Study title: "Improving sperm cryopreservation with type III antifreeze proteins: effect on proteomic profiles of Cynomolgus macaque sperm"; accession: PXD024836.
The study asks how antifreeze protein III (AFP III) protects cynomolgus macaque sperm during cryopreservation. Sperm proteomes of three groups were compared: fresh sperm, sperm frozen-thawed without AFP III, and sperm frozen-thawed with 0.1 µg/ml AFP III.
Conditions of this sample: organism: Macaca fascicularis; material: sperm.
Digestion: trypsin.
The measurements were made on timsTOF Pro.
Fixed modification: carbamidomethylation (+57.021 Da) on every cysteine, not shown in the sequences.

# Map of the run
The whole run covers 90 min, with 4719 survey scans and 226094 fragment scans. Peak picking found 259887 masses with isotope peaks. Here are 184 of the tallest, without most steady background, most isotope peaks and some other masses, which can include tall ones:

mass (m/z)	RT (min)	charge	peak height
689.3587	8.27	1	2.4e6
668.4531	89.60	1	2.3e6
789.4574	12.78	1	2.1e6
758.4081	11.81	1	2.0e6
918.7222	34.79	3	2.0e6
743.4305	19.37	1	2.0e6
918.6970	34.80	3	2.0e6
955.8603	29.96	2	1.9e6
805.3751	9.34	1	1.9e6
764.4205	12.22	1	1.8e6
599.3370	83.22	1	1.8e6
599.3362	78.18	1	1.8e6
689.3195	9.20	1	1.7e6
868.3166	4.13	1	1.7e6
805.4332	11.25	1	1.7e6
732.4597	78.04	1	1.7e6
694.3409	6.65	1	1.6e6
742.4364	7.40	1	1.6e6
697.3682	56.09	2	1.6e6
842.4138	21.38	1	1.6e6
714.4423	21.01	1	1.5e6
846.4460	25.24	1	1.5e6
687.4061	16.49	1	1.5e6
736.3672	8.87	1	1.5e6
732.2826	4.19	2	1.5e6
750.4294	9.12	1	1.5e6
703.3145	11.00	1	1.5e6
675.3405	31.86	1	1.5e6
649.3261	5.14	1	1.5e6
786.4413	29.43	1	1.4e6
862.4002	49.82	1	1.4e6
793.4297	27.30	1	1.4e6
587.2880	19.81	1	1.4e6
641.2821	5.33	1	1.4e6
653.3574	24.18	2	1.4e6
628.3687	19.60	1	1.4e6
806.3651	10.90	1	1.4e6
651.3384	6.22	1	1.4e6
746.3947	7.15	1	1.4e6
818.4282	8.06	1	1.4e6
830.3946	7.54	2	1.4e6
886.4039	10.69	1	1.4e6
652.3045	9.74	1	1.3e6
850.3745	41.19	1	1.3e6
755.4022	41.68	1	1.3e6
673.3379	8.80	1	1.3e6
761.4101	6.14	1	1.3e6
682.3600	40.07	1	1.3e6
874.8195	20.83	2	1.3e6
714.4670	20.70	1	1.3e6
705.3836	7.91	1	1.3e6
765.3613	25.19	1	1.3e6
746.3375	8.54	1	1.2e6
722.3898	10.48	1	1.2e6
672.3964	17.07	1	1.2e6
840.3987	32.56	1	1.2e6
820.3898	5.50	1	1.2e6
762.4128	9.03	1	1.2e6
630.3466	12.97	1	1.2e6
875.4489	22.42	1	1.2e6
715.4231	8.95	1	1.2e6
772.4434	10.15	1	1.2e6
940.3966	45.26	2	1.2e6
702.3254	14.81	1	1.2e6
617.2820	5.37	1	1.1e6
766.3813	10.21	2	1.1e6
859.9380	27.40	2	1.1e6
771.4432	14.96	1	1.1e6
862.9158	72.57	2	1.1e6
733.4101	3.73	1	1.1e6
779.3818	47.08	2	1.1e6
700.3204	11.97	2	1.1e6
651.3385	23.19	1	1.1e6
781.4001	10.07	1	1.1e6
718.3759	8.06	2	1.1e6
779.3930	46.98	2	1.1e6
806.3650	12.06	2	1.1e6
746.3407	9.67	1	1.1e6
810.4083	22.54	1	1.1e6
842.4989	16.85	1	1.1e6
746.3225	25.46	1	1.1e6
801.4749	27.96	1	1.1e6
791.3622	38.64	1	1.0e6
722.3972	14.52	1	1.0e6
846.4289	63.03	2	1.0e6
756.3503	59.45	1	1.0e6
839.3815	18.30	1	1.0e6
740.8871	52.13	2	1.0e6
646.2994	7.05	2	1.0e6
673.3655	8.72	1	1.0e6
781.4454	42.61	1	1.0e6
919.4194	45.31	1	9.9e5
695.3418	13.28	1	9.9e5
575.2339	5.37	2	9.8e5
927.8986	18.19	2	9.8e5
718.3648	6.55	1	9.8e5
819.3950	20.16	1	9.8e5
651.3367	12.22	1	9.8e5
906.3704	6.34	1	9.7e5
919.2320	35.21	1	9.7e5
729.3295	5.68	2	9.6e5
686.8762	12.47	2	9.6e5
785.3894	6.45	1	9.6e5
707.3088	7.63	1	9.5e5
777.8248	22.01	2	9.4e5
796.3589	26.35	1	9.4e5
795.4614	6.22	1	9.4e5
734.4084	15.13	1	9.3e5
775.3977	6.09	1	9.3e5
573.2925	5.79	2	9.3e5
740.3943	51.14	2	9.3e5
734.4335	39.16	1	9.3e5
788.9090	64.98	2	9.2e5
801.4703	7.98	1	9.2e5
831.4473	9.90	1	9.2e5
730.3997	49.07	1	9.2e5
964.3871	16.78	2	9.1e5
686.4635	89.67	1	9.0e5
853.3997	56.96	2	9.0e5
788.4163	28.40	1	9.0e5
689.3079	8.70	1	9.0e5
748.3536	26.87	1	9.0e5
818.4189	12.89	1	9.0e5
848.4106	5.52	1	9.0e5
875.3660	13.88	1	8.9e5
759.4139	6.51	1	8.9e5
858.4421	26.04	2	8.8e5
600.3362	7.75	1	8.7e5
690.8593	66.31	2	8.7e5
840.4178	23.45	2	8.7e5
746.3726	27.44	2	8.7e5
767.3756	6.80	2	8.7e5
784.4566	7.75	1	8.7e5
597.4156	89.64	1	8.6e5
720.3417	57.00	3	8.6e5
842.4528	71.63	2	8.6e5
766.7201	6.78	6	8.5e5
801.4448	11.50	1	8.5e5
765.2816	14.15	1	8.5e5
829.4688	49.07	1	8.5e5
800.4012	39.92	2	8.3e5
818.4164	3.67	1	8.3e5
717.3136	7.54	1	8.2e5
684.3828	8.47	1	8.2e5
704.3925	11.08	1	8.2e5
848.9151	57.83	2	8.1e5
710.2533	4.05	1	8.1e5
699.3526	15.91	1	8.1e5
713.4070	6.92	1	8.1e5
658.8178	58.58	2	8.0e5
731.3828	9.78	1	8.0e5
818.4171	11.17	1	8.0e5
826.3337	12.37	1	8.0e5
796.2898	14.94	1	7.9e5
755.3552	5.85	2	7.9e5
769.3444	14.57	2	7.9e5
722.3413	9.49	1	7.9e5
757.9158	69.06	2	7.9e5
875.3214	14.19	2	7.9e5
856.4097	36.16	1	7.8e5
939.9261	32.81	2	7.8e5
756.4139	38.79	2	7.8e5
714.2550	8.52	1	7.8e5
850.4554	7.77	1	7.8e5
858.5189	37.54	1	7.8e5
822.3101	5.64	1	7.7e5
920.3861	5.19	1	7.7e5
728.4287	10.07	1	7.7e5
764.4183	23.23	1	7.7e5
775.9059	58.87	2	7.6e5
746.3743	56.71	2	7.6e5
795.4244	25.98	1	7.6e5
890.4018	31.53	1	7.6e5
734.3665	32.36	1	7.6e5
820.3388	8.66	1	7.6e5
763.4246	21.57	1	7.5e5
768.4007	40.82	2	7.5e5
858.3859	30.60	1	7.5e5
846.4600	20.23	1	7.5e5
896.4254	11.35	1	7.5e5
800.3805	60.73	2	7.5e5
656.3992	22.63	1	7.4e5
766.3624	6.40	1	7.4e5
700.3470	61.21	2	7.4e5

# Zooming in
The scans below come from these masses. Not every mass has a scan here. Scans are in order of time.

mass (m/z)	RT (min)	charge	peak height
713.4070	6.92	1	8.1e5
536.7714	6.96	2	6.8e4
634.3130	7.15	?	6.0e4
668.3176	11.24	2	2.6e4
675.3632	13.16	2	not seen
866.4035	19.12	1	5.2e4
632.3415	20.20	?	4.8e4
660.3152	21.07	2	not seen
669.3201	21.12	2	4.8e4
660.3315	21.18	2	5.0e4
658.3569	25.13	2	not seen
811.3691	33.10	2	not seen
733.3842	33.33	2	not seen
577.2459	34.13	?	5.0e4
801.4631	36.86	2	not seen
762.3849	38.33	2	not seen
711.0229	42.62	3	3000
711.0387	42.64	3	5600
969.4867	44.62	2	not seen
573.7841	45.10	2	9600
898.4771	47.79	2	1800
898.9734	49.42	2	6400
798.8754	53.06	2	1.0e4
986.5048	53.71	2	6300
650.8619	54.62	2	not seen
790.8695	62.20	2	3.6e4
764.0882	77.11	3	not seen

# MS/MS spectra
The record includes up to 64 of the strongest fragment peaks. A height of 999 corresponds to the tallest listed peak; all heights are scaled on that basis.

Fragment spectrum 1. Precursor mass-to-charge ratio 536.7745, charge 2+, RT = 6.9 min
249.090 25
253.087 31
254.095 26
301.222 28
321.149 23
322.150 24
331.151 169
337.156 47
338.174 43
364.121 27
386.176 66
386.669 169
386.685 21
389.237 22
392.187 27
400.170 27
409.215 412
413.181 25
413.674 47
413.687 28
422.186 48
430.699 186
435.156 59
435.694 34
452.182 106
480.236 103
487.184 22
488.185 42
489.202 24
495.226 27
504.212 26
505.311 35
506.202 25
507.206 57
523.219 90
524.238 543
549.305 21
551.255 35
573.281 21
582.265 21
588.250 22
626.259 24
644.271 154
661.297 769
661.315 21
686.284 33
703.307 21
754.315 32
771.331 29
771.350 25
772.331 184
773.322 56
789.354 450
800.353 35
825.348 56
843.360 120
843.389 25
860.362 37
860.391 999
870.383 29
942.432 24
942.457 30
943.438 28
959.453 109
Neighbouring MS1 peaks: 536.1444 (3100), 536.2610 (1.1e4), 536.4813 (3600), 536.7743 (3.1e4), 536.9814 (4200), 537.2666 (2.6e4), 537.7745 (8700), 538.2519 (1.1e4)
Fragment ions:
  338.174 y2+
  409.215 y3+
  524.238 y4+
  661.297 y5+
  331.151 y5++
  789.354 y6+
  860.391 y7+
  430.699 y7++
  959.453 y8+
  480.236 y8++
  549.305 b5+
  321.149 y2-NH3+
  392.187 y3-NH3+
  507.206 y4-NH3+
  644.271 y5-NH3+
  322.150 y5-H2O++
  771.350 y6-H2O+
  772.331 y6-NH3+
  386.176 y6-H2O++
  386.669 y6-NH3++
  843.360 y7-NH3+
  422.186 y7-NH3++
  942.432 y8-NH3+
  337.156 AQH internal
  452.182 AQHD internal
  487.184 HDAY internal
  943.438 y8-NH3+ isotope
Suggested sequence: LVAQHDAYR (confidence 0.99)

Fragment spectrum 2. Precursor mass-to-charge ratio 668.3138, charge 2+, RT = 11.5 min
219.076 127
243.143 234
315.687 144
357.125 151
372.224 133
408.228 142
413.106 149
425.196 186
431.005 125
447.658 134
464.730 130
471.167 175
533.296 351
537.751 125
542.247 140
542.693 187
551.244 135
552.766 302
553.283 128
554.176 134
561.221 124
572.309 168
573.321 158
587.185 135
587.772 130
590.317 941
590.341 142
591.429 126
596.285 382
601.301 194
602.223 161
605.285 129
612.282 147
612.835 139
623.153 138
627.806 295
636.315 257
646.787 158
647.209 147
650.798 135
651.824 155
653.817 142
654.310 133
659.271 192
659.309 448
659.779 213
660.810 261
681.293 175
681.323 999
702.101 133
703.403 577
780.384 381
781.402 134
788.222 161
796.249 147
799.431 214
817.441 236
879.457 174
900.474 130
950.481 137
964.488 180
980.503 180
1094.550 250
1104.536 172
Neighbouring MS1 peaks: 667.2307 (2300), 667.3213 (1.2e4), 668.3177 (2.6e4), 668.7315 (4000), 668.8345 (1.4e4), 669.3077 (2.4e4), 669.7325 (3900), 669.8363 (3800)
Fragment ions:
  533.296 y5+
  590.317 y6+
  703.403 y7+
  817.441 y8+
  964.488 y9+
  1104.536 y11+
  552.766 y11++
  596.285 y12++
  372.224 y3-NH3+
  572.309 y6-H2O+
  799.431 y8-H2O+
  900.474 y9-CH4SO+
  587.772 y12-NH3++
  636.315 parent-CH4SO++
  659.309 parent-H2O++
Suggested sequence: SGSGT(-h2o)M(ox)NLGGSLTR (confidence 0.80); alternatively SGS(-h2o)GTM(ox)NLGGSLTR (confidence 0.05)
The site of the modification is ambiguous.

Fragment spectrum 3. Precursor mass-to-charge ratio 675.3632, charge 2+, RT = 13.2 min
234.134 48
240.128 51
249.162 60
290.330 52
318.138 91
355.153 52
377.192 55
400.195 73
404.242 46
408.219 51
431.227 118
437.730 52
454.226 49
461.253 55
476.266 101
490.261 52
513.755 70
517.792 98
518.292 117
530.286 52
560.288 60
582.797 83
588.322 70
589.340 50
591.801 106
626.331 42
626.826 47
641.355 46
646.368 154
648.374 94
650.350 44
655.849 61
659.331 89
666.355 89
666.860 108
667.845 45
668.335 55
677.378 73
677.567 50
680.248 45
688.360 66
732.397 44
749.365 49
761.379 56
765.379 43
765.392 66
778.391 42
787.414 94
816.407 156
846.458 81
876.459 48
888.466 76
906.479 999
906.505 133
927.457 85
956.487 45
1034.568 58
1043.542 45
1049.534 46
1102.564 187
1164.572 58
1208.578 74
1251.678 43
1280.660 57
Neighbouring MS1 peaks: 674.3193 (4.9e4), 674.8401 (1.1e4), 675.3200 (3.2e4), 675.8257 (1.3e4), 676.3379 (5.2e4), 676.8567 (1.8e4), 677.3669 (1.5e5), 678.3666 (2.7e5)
Fragment ions:
  377.192 y3+
  476.266 y4+
  589.340 y5+
  646.368 y6+
  906.479 y8+
  1034.568 y9+
  517.792 y9++
  761.379 b7+
  437.730 b8++
  1102.564 b10+
  888.466 y8-H2O+
  956.487 b9-NH3+
  666.355 parent-H2O++
  318.138 PYG internal
  431.227 PYGI internal
  659.331 PYGIVE internal
  518.292 y9++ isotope
  666.860 parent-H2O++ isotope
Suggested sequence: VSEKPYGIVETK (confidence 0.99)

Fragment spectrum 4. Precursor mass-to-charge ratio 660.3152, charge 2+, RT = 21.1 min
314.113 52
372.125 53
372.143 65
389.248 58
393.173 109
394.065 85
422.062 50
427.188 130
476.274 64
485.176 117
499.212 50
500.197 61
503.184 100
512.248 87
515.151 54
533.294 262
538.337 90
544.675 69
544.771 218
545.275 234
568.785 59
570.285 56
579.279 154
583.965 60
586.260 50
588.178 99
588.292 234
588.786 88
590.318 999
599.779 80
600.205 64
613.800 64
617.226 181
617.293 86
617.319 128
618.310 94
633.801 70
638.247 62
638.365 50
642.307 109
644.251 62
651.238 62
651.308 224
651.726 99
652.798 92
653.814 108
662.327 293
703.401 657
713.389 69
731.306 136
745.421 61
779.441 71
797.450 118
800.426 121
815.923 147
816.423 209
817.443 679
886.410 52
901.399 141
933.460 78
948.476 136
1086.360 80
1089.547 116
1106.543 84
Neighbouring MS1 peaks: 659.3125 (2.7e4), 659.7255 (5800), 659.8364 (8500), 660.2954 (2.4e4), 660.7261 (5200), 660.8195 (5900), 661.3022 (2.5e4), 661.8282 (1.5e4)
Fragment ions:
  389.248 y3+
  476.274 y4+
  533.294 y5+
  590.318 y6+
  703.401 y7+
  817.443 y8+
  948.476 y9+
  1106.543 y11+
  588.292 y12++
  372.143 b5+
  503.184 b6+
  617.226 b7+
  800.426 y8-NH3+
  544.771 y11-H2O++
  579.279 y12-H2O++
  485.176 b6-H2O+
  600.205 b7-NH3+
  651.308 parent-H2O++
  545.275 y11-H2O++ isotope
Suggested sequence: SGS(-h2o)GTMNLGGSLTR (confidence 0.50); alternatively SGSGT(-h2o)MNLGGSLTR (confidence 0.20); alternatively S(-h2o)GSGTMNLGGSLTR (confidence 0.15)
The site of the modification is ambiguous.

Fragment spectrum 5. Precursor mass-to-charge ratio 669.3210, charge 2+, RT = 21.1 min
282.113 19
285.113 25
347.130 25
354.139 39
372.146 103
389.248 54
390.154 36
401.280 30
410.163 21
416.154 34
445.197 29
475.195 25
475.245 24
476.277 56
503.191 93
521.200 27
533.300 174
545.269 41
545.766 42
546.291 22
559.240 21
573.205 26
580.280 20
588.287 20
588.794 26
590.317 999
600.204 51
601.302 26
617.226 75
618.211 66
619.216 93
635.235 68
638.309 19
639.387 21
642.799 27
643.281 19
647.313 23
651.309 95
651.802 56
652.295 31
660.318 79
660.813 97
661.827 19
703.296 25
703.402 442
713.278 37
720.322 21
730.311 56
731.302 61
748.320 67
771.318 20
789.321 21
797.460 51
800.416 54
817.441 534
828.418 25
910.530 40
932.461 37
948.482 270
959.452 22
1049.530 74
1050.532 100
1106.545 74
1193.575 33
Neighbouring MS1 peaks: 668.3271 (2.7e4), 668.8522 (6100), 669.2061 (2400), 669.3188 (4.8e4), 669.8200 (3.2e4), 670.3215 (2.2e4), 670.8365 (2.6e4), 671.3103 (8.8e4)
Fragment ions:
  389.248 y3+
  476.277 y4+
  533.300 y5+
  590.317 y6+
  703.402 y7+
  817.441 y8+
  948.482 y9+
  1049.530 y10+
  1106.545 y11+
  1193.575 y12+
  390.154 b5+
  521.200 b6+
  635.235 b7+
  748.320 b8+
  800.416 y8-NH3+
  545.269 y11-NH3++
  588.287 y12-H2O++
  372.146 b5-H2O+
  503.191 b6-H2O+
  617.226 b7-H2O+
  618.211 b7-NH3+
  730.311 b8-H2O+
  731.302 b8-NH3+
  720.322 a8+
  660.318 parent-H2O++
  660.813 parent-NH3++
  545.766 y11-NH3++ isotope
Suggested sequence: SGSGTMNLGGSLTR (confidence 0.99)

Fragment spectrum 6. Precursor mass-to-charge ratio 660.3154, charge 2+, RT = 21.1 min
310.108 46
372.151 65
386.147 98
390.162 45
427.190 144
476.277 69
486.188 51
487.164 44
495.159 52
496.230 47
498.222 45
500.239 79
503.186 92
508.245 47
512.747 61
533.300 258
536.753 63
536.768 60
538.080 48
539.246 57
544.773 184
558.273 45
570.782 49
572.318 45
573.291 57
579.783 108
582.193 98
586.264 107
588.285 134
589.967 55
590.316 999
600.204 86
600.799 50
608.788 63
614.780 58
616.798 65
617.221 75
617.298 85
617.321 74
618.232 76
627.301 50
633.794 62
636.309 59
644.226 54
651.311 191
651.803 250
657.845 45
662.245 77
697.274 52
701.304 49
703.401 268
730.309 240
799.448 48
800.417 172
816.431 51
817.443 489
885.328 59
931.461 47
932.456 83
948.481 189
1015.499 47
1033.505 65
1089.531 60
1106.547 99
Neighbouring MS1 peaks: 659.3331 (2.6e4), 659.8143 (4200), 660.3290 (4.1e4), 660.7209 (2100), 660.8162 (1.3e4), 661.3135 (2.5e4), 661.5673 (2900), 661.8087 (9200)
Compared with scan 5, the neutral mass is about 18.01 Da lighter. Recurring here: that scan's y4+, y5+, y6+, y7+, y8+, y9+ and y11+. Moved by the same mass: scan 5's b6+ to 503.186, b7+ to 617.221, b8+ to 730.309.
Fragment ions:
  476.277 y4+
  533.300 y5+
  590.316 y6+
  703.401 y7+
  817.443 y8+
  948.481 y9+
  1106.547 y11+
  588.285 y12++
  616.798 y13++
  503.186 b6+
  617.221 b7+
  730.309 b8+
  573.291 y6-NH3+
  800.417 y8-NH3+
  931.461 y9-NH3+
  1089.531 y11-NH3+
  544.773 y11-H2O++
  600.204 b7-NH3+
  651.311 parent-H2O++
  651.803 parent-NH3++
  617.298 y13++ isotope
Suggested sequence: SGS(-h2o)GTMNLGGSLTR (confidence 0.60); alternatively SGSGT(-h2o)MNLGGSLTR (confidence 0.25); alternatively S(-h2o)GSGTMNLGGSLTR (confidence 0.05)
The site of the modification is ambiguous.

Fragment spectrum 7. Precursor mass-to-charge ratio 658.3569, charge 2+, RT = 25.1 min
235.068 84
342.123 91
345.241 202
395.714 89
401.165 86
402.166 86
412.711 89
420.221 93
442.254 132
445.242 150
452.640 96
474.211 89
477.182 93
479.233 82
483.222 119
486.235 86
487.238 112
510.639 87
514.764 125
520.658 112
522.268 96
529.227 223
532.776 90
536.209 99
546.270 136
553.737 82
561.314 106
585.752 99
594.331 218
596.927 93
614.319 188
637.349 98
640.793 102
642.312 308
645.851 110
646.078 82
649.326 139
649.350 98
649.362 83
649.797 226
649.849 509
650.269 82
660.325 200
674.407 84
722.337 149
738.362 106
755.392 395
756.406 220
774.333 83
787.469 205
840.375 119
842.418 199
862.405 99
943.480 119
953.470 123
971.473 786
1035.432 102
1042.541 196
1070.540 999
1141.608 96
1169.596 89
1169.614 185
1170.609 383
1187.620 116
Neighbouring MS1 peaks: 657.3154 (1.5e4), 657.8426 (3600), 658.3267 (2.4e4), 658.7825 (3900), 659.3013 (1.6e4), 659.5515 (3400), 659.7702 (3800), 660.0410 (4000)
Fragment ions:
  345.241 y3+
  561.314 y5+
  674.407 y6+
  787.469 y7+
  401.165 b3+
  529.227 b4+
  642.312 b5+
  755.392 b6+
  842.418 b7+
  971.473 b8+
  486.235 b8++
  1070.540 b9+
  1169.614 b10+
  738.362 b6-NH3+
  412.711 b7-H2O++
  953.470 b8-H2O+
  614.319 a5+
  1042.541 a9+
  1141.608 a10+
  649.362 parent-H2O++
  649.849 parent-NH3++
Suggested sequence: ERDQLLSEVVK (confidence 0.98)

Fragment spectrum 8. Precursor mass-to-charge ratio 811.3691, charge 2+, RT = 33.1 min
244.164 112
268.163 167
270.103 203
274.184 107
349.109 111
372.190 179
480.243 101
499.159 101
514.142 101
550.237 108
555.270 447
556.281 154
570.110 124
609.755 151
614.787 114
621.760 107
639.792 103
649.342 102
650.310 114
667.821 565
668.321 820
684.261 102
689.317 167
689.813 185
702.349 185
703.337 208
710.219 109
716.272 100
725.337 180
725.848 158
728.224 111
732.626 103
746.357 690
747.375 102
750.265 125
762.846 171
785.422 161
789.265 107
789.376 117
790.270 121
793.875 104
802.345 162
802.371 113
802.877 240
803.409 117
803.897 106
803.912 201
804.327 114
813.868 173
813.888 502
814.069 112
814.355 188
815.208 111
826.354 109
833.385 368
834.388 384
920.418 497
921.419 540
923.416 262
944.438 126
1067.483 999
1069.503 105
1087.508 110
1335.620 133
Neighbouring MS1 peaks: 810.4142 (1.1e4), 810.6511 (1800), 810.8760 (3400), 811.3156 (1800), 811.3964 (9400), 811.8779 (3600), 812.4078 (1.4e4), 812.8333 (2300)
Fragment ions:
  550.237 y4+
  746.357 y6+
  833.385 y7+
  920.418 y8+
  1067.483 y9+
  667.821 y12++
  725.337 y13++
  555.270 b6+
  702.349 b7+
  789.376 b8+
  372.190 y3-H2O+
  270.103 b3-H2O+
  802.371 parent-H2O++
  802.877 parent-NH3++
  268.163 PGI internal
  668.321 y12++ isotope
  834.388 y7+ isotope
  921.419 y8+ isotope
Suggested sequence: ATDPGIFSSPVCTNR (confidence 0.90)

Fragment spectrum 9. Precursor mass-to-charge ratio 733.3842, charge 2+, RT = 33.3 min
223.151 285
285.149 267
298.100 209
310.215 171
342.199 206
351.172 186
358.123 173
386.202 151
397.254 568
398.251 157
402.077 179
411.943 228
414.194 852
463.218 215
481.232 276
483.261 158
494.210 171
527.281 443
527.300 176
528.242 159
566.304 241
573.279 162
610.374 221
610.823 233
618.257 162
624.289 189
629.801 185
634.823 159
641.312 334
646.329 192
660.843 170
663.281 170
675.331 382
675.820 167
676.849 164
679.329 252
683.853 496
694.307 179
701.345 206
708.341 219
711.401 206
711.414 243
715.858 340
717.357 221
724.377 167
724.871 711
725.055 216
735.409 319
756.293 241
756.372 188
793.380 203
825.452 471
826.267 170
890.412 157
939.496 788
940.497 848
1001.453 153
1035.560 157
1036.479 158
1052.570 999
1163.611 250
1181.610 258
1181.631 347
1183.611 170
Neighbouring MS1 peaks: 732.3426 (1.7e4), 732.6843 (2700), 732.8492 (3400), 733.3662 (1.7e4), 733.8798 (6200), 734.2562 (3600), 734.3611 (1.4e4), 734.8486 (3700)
Fragment ions:
  397.254 y3+
  610.374 y5+
  711.414 y6+
  825.452 y7+
  939.496 y8+
  1052.570 y9+
  1181.631 y10+
  683.853 y12++
  414.194 b4+
  527.281 b5+
  1035.560 y9-NH3+
  1163.611 y10-H2O+
  646.329 y11-H2O++
  675.331 y12-NH3++
  624.289 b6-NH3+
  386.202 a4+
  724.377 parent-H2O++
  724.871 parent-NH3++
  940.497 y8+ isotope
Suggested sequence: VGQELNNTNVHLK (confidence 0.99)

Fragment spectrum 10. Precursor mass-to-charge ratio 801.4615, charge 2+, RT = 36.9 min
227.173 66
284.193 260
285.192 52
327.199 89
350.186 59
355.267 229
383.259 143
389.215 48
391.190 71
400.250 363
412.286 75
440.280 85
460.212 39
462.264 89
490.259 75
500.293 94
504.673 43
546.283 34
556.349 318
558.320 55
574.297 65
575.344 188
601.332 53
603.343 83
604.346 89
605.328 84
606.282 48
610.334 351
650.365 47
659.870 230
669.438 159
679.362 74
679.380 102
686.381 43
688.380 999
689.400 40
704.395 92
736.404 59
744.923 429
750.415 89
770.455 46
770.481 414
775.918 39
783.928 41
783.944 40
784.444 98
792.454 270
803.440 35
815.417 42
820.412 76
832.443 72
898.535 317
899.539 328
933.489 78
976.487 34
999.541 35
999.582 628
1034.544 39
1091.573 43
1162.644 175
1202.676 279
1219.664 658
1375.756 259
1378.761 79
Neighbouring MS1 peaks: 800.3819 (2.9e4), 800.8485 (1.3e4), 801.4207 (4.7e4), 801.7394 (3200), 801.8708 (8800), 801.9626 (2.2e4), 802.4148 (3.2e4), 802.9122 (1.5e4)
Fragment ions:
  400.250 y4+
  556.349 y5+
  669.438 y6+
  770.481 y7+
  898.535 y8+
  999.582 y9+
  500.293 y9++
  1162.644 y10+
  1219.664 y11+
  610.334 y11++
  659.870 y12++
  1375.756 y13+
  688.380 y13++
  744.923 y14++
  227.173 b2+
  284.193 b3+
  383.259 b4+
  440.280 b5+
  603.343 b6+
  704.395 b7+
  832.443 b8+
  933.489 b9+
  1202.676 b11+
  650.365 b12++
  601.332 y11-H2O++
  679.380 y13-H2O++
  736.404 y14-NH3++
  686.381 b7-H2O+
  815.417 b8-NH3+
  355.267 a4+
  412.286 a5+
  575.344 a6+
  792.454 parent-H2O++
  327.199 IGVG internal
  899.539 y8+ isotope
Suggested sequence: LIGVGYTQTLRPGVK (confidence 0.99)

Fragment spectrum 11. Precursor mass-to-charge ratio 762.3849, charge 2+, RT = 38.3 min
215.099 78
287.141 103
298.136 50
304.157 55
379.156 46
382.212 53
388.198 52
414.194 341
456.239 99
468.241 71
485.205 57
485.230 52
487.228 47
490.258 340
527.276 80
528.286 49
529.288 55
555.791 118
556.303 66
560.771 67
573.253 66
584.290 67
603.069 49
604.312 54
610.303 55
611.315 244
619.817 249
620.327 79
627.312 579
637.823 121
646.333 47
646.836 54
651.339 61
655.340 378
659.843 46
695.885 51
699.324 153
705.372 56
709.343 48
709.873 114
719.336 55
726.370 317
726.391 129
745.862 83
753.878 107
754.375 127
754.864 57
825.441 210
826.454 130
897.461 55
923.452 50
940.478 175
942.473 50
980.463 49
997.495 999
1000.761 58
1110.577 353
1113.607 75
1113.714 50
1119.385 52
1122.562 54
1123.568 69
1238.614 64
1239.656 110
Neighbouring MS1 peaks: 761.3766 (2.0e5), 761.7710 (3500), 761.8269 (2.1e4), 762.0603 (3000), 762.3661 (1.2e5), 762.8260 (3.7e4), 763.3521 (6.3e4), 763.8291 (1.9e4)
Fragment ions:
  304.157 y2+
  490.258 y4+
  627.312 y5+
  726.391 y6+
  825.441 y7+
  940.478 y8+
  997.495 y9+
  1110.577 y10+
  555.791 y10++
  619.817 y11++
  655.340 y12++
  215.099 b2+
  414.194 b4+
  527.276 b5+
  584.290 b6+
  699.324 b7+
  897.461 b9+
  709.343 y6-NH3+
  923.452 y8-NH3+
  980.463 y9-NH3+
  611.315 y11-NH3++
  646.333 y12-H2O++
  646.836 y12-NH3++
  556.303 a6+
  753.878 parent-NH3++
  754.375 parent-NH3++ isotope
Suggested sequence: DVAQLGDVVHSVER (confidence 0.99)

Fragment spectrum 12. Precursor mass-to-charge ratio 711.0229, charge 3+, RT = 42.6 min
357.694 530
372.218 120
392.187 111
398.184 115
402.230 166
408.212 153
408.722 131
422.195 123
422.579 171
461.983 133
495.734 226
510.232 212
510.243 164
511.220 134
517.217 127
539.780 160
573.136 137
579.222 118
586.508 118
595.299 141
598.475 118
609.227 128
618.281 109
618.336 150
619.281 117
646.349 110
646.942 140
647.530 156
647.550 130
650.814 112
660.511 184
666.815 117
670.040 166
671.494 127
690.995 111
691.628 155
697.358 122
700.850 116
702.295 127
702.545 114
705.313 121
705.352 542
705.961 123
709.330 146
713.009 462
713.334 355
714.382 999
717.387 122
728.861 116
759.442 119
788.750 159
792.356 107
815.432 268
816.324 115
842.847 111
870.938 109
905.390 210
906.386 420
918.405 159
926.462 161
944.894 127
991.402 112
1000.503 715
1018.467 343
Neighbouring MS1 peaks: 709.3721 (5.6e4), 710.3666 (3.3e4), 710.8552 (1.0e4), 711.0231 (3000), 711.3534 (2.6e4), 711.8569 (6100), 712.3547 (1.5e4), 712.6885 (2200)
Fragment ions:
  714.382 y6+
  357.694 y6++
  815.432 y7+
  408.212 y7++
  1000.503 y9+
  905.390 b8+
  1018.467 b9+
  709.330 b13++
  697.358 y6-NH3+
  926.462 y8-NH3+
  702.295 b6-H2O+
  705.352 parent-NH3+++
Suggested sequence: DPCPHLGQILGQTPQNLSR (confidence 0.90)

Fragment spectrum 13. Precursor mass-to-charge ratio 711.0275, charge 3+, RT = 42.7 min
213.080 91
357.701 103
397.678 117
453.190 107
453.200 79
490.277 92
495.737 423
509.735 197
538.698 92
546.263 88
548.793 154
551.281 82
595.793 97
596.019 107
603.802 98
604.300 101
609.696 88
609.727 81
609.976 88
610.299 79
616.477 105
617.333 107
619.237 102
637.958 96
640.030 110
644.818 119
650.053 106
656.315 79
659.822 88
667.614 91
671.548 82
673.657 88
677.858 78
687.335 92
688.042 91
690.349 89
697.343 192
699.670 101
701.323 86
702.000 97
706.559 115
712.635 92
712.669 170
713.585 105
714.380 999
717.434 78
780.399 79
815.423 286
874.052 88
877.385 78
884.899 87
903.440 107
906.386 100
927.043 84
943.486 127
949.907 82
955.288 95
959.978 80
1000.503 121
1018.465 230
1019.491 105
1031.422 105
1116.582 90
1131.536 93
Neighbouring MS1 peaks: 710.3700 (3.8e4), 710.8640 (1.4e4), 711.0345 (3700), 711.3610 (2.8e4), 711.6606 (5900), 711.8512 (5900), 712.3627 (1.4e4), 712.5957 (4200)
Same precursor as scan 12 and at about the same time. The peaks in common include that scan's b9+, y6+, y7+ and y9+.
Fragment ions:
  617.333 y5+
  714.380 y6+
  815.423 y7+
  943.486 y8+
  1000.503 y9+
  677.858 y12++
  959.978 y17++
  453.200 b8++
  1018.465 b9+
  509.735 b9++
  1131.536 b10+
Suggested sequence: DPCPHLGQILGQTPQNLSR (confidence 0.90)

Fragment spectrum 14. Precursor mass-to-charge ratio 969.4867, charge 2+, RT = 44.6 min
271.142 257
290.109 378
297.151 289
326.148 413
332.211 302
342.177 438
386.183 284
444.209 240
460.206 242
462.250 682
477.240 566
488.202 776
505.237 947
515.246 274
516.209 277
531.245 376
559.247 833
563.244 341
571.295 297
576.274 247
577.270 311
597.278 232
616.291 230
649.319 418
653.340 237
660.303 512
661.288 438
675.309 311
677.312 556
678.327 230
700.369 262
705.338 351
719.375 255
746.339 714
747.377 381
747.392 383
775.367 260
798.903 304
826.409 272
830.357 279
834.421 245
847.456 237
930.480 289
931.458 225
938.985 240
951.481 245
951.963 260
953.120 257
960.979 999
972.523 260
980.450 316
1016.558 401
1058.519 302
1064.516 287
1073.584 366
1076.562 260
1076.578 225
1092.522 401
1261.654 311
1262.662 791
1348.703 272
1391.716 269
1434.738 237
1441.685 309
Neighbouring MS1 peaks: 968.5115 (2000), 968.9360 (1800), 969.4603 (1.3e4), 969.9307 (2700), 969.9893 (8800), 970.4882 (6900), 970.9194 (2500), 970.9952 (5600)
Fragment ions:
  462.250 y4+
  747.392 y6+
  1016.558 y9+
  1073.584 y10+
  1261.654 y12+
  798.903 y15++
  834.421 y16++
  271.142 b3+
  342.177 b4+
  505.237 b5+
  576.274 b6+
  677.312 b7+
  1092.522 b12+
  488.202 b5-NH3+
  559.247 b6-NH3+
  660.303 b7-NH3+
  746.339 b8-H2O+
  477.240 a5+
  960.979 parent-NH3++
Suggested sequence: GNVAYATSTGGIVNK(carb)MVGR (confidence 0.85)

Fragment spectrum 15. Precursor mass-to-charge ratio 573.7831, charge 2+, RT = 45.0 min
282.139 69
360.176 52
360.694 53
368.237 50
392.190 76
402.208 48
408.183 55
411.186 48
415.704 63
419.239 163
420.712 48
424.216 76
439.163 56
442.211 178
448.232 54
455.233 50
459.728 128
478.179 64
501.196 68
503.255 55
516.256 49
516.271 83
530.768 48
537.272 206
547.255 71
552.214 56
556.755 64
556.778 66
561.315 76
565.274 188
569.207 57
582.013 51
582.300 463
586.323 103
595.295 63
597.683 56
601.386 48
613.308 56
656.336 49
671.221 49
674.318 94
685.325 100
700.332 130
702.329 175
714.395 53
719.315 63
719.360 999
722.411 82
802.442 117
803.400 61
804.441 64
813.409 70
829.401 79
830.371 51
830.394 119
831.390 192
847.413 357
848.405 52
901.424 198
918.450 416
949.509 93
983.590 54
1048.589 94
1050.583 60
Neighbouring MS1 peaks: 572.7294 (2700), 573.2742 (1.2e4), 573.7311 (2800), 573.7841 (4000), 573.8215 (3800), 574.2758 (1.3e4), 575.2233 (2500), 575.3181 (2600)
Fragment ions:
  419.239 y3+
  582.300 y4+
  719.360 y5+
  847.413 y6+
  918.450 y7+
  459.728 y7++
  516.271 y8++
  402.208 y3-NH3+
  702.329 y5-NH3+
  830.394 y6-NH3+
  901.424 y7-NH3+
  282.139 b3-H2O+
  411.186 b4-NH3+
  547.255 b5-H2O+
Suggested sequence: DLAQHYLMR (confidence 0.99)

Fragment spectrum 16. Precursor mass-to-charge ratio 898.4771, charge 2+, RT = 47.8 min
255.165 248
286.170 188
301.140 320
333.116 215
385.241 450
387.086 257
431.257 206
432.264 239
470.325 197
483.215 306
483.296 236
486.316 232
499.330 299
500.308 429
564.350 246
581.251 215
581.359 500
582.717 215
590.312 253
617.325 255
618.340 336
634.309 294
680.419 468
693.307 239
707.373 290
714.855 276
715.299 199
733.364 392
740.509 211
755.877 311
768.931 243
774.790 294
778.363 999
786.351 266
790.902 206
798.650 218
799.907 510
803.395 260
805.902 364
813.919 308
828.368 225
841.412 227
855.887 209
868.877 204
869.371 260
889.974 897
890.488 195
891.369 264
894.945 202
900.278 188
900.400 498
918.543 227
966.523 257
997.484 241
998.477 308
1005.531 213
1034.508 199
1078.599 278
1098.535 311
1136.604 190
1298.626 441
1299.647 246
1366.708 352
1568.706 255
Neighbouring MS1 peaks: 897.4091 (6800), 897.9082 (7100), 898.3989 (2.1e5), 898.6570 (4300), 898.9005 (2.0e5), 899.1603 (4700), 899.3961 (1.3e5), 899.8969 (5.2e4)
Fragment ions:
  431.257 y4+
  617.325 y5+
  997.484 y8+
  1098.535 y9+
  1298.626 y11+
  286.170 b3+
  385.241 b4+
  590.312 b11++
  790.902 y14-NH3++
  581.359 b6-H2O+
  680.419 b7-H2O+
  918.543 b9-H2O+
  889.974 parent-NH3++
Suggested sequence: VVSVLTVTHQDWLNGK (confidence 0.90)

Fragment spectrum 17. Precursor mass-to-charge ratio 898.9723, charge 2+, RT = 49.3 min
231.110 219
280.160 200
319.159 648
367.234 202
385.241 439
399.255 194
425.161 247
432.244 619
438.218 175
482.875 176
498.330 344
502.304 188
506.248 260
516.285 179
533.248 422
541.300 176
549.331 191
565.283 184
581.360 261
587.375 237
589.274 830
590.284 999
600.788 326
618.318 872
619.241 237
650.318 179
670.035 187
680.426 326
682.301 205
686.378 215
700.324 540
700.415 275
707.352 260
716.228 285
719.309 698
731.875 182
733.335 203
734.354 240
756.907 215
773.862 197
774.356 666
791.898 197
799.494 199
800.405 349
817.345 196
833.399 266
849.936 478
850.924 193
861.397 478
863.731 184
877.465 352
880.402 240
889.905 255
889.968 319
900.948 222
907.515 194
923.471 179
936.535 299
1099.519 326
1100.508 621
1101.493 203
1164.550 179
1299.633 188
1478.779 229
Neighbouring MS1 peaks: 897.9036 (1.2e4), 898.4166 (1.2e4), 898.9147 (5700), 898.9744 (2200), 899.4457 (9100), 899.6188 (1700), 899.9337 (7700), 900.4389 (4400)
Compared with scan 16, this peptide measures about 0.99 Da heavier. The peaks in common include that scan's b4+. Moved by the same mass: scan 16's y4+ to 432.244, y5+ to 618.318, y9+ to 1099.519, y11+ to 1299.633.
Fragment ions:
  319.159 y3+
  432.244 y4+
  618.318 y5+
  733.335 y6+
  861.397 y7+
  1099.519 y9+
  1299.633 y11+
  650.318 y11++
  385.241 b4+
  498.330 b5+
  799.494 b8+
  936.535 b9+
  1478.779 b13+
  367.234 b4-H2O+
  581.360 b6-H2O+
  680.426 b7-H2O+
  889.968 parent-H2O++
  399.255 VSVL internal
Suggested sequence: VVSVLTVTHQDWLN(deam)GK (confidence 0.55)

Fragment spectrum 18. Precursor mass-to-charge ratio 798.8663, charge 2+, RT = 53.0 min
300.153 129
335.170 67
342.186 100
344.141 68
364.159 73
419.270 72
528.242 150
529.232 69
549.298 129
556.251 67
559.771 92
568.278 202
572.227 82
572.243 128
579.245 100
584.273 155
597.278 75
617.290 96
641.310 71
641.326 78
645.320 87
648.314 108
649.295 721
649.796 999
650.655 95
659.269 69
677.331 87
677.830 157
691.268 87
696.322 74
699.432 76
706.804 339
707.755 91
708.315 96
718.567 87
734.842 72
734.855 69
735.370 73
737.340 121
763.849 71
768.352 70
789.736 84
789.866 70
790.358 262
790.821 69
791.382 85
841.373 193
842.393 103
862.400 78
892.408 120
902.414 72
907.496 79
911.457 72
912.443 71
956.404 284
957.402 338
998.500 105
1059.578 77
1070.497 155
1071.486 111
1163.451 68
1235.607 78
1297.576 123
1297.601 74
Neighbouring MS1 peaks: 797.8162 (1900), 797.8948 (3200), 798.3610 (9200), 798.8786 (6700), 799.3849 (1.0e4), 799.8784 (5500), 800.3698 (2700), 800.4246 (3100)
Fragment ions:
  841.373 y7+
  956.404 y8+
  1297.576 y11+
  649.295 y11++
  706.804 y12++
  300.153 b3+
  528.242 b5+
  641.326 b6+
  892.408 y8-CH4SO+
  617.290 y11-CH4SO++
  789.866 parent-H2O++
  790.358 parent-NH3++
  344.141 LDD internal
  649.796 y11++ isotope
  957.402 y8+ isotope
Suggested sequence: ALDPMLDDSVM(ox)FAR (confidence 0.80)

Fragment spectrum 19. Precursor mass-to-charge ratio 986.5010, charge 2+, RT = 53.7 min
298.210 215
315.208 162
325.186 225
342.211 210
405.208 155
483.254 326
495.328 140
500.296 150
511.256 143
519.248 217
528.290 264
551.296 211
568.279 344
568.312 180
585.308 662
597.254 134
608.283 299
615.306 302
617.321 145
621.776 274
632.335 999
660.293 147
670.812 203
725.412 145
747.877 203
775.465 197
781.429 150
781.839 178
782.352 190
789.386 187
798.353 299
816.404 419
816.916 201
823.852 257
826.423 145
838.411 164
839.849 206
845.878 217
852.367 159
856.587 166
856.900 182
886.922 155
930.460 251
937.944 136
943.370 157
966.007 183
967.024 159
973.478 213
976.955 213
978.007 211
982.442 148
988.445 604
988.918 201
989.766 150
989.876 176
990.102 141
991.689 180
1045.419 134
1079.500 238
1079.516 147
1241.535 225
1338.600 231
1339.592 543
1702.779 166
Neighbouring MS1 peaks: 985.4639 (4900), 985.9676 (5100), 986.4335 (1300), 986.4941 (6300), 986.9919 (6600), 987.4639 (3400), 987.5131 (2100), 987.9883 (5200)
Fragment ions: none made
Suggested sequence: no peptide assigned

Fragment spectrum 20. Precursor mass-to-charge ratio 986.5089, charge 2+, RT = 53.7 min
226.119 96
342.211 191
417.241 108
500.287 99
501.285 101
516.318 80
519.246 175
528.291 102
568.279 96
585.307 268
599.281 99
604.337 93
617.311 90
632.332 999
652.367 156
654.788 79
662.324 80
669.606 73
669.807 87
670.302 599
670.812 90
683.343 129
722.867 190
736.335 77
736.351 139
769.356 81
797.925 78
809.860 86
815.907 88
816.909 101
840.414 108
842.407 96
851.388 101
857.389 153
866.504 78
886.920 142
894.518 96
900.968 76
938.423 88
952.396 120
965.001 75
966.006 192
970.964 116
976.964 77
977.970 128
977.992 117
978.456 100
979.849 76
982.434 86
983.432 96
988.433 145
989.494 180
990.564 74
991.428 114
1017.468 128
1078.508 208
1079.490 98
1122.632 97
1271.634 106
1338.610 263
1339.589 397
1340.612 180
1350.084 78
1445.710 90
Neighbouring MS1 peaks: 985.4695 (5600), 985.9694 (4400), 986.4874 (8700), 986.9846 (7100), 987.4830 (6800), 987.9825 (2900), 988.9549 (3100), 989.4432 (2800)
Fragment ions:
  736.351 y7+
  851.388 y8+
  1078.508 y11+
  722.867 y15++
  815.907 y16++
  900.968 y18++
  342.211 b3+
  528.291 b4+
  585.307 b5+
  894.518 b8+
  226.119 b2-NH3+
  568.279 b5-NH3+
  840.414 b17-NH3++
  977.992 parent-NH3++
Suggested sequence: K(carb)AVWGPLVGAVDQGTSSTR (confidence 0.40)

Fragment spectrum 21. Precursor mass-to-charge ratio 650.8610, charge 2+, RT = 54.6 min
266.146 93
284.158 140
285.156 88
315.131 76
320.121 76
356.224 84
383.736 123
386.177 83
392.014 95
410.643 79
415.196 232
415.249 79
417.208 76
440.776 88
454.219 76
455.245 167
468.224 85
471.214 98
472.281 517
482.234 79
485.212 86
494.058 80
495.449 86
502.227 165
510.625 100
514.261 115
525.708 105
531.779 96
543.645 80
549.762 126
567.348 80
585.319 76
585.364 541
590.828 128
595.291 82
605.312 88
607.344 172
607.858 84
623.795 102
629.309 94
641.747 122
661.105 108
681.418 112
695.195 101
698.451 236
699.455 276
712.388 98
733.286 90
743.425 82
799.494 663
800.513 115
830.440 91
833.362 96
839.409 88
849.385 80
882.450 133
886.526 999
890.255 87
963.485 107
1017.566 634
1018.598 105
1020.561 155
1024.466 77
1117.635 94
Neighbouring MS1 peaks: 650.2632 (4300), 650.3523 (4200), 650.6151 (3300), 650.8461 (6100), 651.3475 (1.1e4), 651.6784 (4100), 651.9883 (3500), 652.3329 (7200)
Fragment ions:
  472.281 y4+
  585.364 y5+
  698.451 y6+
  799.494 y7+
  886.526 y8+
  1017.566 y9+
  607.344 y11++
  284.158 b3+
  415.196 b4+
  502.227 b5+
  681.418 y6-NH3+
  266.146 b3-H2O+
  415.249 STLL internal
Suggested sequence: SPVMSTLLPSLR (confidence 0.99)

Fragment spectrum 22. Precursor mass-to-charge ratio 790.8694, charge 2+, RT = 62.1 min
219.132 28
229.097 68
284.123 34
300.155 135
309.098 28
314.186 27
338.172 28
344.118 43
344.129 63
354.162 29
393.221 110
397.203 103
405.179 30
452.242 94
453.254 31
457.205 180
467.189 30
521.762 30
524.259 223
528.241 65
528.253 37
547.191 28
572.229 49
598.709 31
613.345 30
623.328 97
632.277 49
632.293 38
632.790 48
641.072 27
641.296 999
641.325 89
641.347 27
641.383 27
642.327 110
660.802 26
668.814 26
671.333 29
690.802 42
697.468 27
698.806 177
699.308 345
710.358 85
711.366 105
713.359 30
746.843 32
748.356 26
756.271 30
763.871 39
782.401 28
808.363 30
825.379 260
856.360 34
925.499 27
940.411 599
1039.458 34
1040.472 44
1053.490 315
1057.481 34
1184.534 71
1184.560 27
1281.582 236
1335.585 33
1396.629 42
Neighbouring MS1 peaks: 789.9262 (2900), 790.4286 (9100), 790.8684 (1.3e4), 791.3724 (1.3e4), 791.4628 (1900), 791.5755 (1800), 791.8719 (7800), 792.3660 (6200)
Fragment ions:
  393.221 y3+
  524.259 y4+
  623.328 y5+
  710.358 y6+
  825.379 y7+
  940.411 y8+
  1053.490 y9+
  1184.534 y10+
  1281.582 y11+
  641.296 y11++
  698.806 y12++
  300.155 b3+
  397.203 b4+
  528.241 b5+
  641.325 b6+
  1057.481 b10+
  1335.585 b12+
  808.363 y7-NH3+
  632.293 y11-H2O++
  632.790 y11-NH3++
  746.843 y13-NH3++
  1039.458 b10-H2O+
  229.097 PM internal
  457.205 LDPM internal
  572.229 PMLDD internal
Suggested sequence: ALDPMLDDSVMFAR (confidence 0.99)

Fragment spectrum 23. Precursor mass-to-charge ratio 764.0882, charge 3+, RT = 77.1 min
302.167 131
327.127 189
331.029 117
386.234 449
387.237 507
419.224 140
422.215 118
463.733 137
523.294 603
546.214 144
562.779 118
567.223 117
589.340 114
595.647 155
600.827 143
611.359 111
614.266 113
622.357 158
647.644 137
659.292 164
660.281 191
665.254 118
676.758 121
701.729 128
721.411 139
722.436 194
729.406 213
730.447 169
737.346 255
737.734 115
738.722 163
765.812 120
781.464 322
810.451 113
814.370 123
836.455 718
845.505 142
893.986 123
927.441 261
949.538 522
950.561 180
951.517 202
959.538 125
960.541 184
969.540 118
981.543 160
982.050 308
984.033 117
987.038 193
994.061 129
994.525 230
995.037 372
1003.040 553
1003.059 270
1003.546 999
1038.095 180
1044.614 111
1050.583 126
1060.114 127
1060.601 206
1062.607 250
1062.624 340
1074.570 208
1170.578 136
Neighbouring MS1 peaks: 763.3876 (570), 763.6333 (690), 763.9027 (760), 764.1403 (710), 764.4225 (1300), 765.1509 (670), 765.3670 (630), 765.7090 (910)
Fragment ions:
  386.234 y4+
  523.294 y5+
  622.357 y6+
  836.455 y8+
  949.538 y9+
  1062.624 y10+
  730.447 y13++
  959.538 y18++
  1003.059 y19++
  659.292 b7+
  1044.614 y10-H2O+
  893.986 y17-NH3++
  994.525 y19-NH3++
  1050.583 y20-H2O++
  927.441 b10-NH3+
  302.167 TIS internal
Suggested sequence: ATISNDGATILK(carb)LLDVVHPAAK (confidence 0.40)

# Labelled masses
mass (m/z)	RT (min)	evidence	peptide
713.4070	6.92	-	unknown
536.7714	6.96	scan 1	LVAQHDAYR
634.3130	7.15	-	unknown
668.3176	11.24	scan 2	SGSGT(-h2o)M(ox)NLGGSLTR (site uncertain)
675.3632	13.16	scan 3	VSEKPYGIVETK
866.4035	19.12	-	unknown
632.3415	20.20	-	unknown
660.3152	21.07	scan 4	SGS(-h2o)GTMNLGGSLTR (site uncertain)
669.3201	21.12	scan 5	SGSGTMNLGGSLTR
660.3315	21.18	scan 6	SGS(-h2o)GTMNLGGSLTR (site uncertain)
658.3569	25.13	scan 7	ERDQLLSEVVK
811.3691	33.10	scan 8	ATDPGIFSSPVCTNR
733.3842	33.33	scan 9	VGQELNNTNVHLK
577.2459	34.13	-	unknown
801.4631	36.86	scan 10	LIGVGYTQTLRPGVK
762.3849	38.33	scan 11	DVAQLGDVVHSVER
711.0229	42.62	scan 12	DPCPHLGQILGQTPQNLSR
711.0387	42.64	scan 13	DPCPHLGQILGQTPQNLSR
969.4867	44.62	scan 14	GNVAYATSTGGIVNK(carb)MVGR
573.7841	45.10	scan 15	DLAQHYLMR
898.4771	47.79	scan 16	VVSVLTVTHQDWLNGK
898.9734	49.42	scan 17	VVSVLTVTHQDWLN(deam)GK (uncertain)
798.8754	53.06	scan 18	ALDPMLDDSVM(ox)FAR (uncertain)
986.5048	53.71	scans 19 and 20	K(carb)AVWGPLVGAVDQGTSSTR (only a guess)
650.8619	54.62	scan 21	SPVMSTLLPSLR
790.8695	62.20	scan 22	ALDPMLDDSVMFAR
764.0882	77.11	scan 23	ATISNDGATILK(carb)LLDVVHPAAK (only a guess)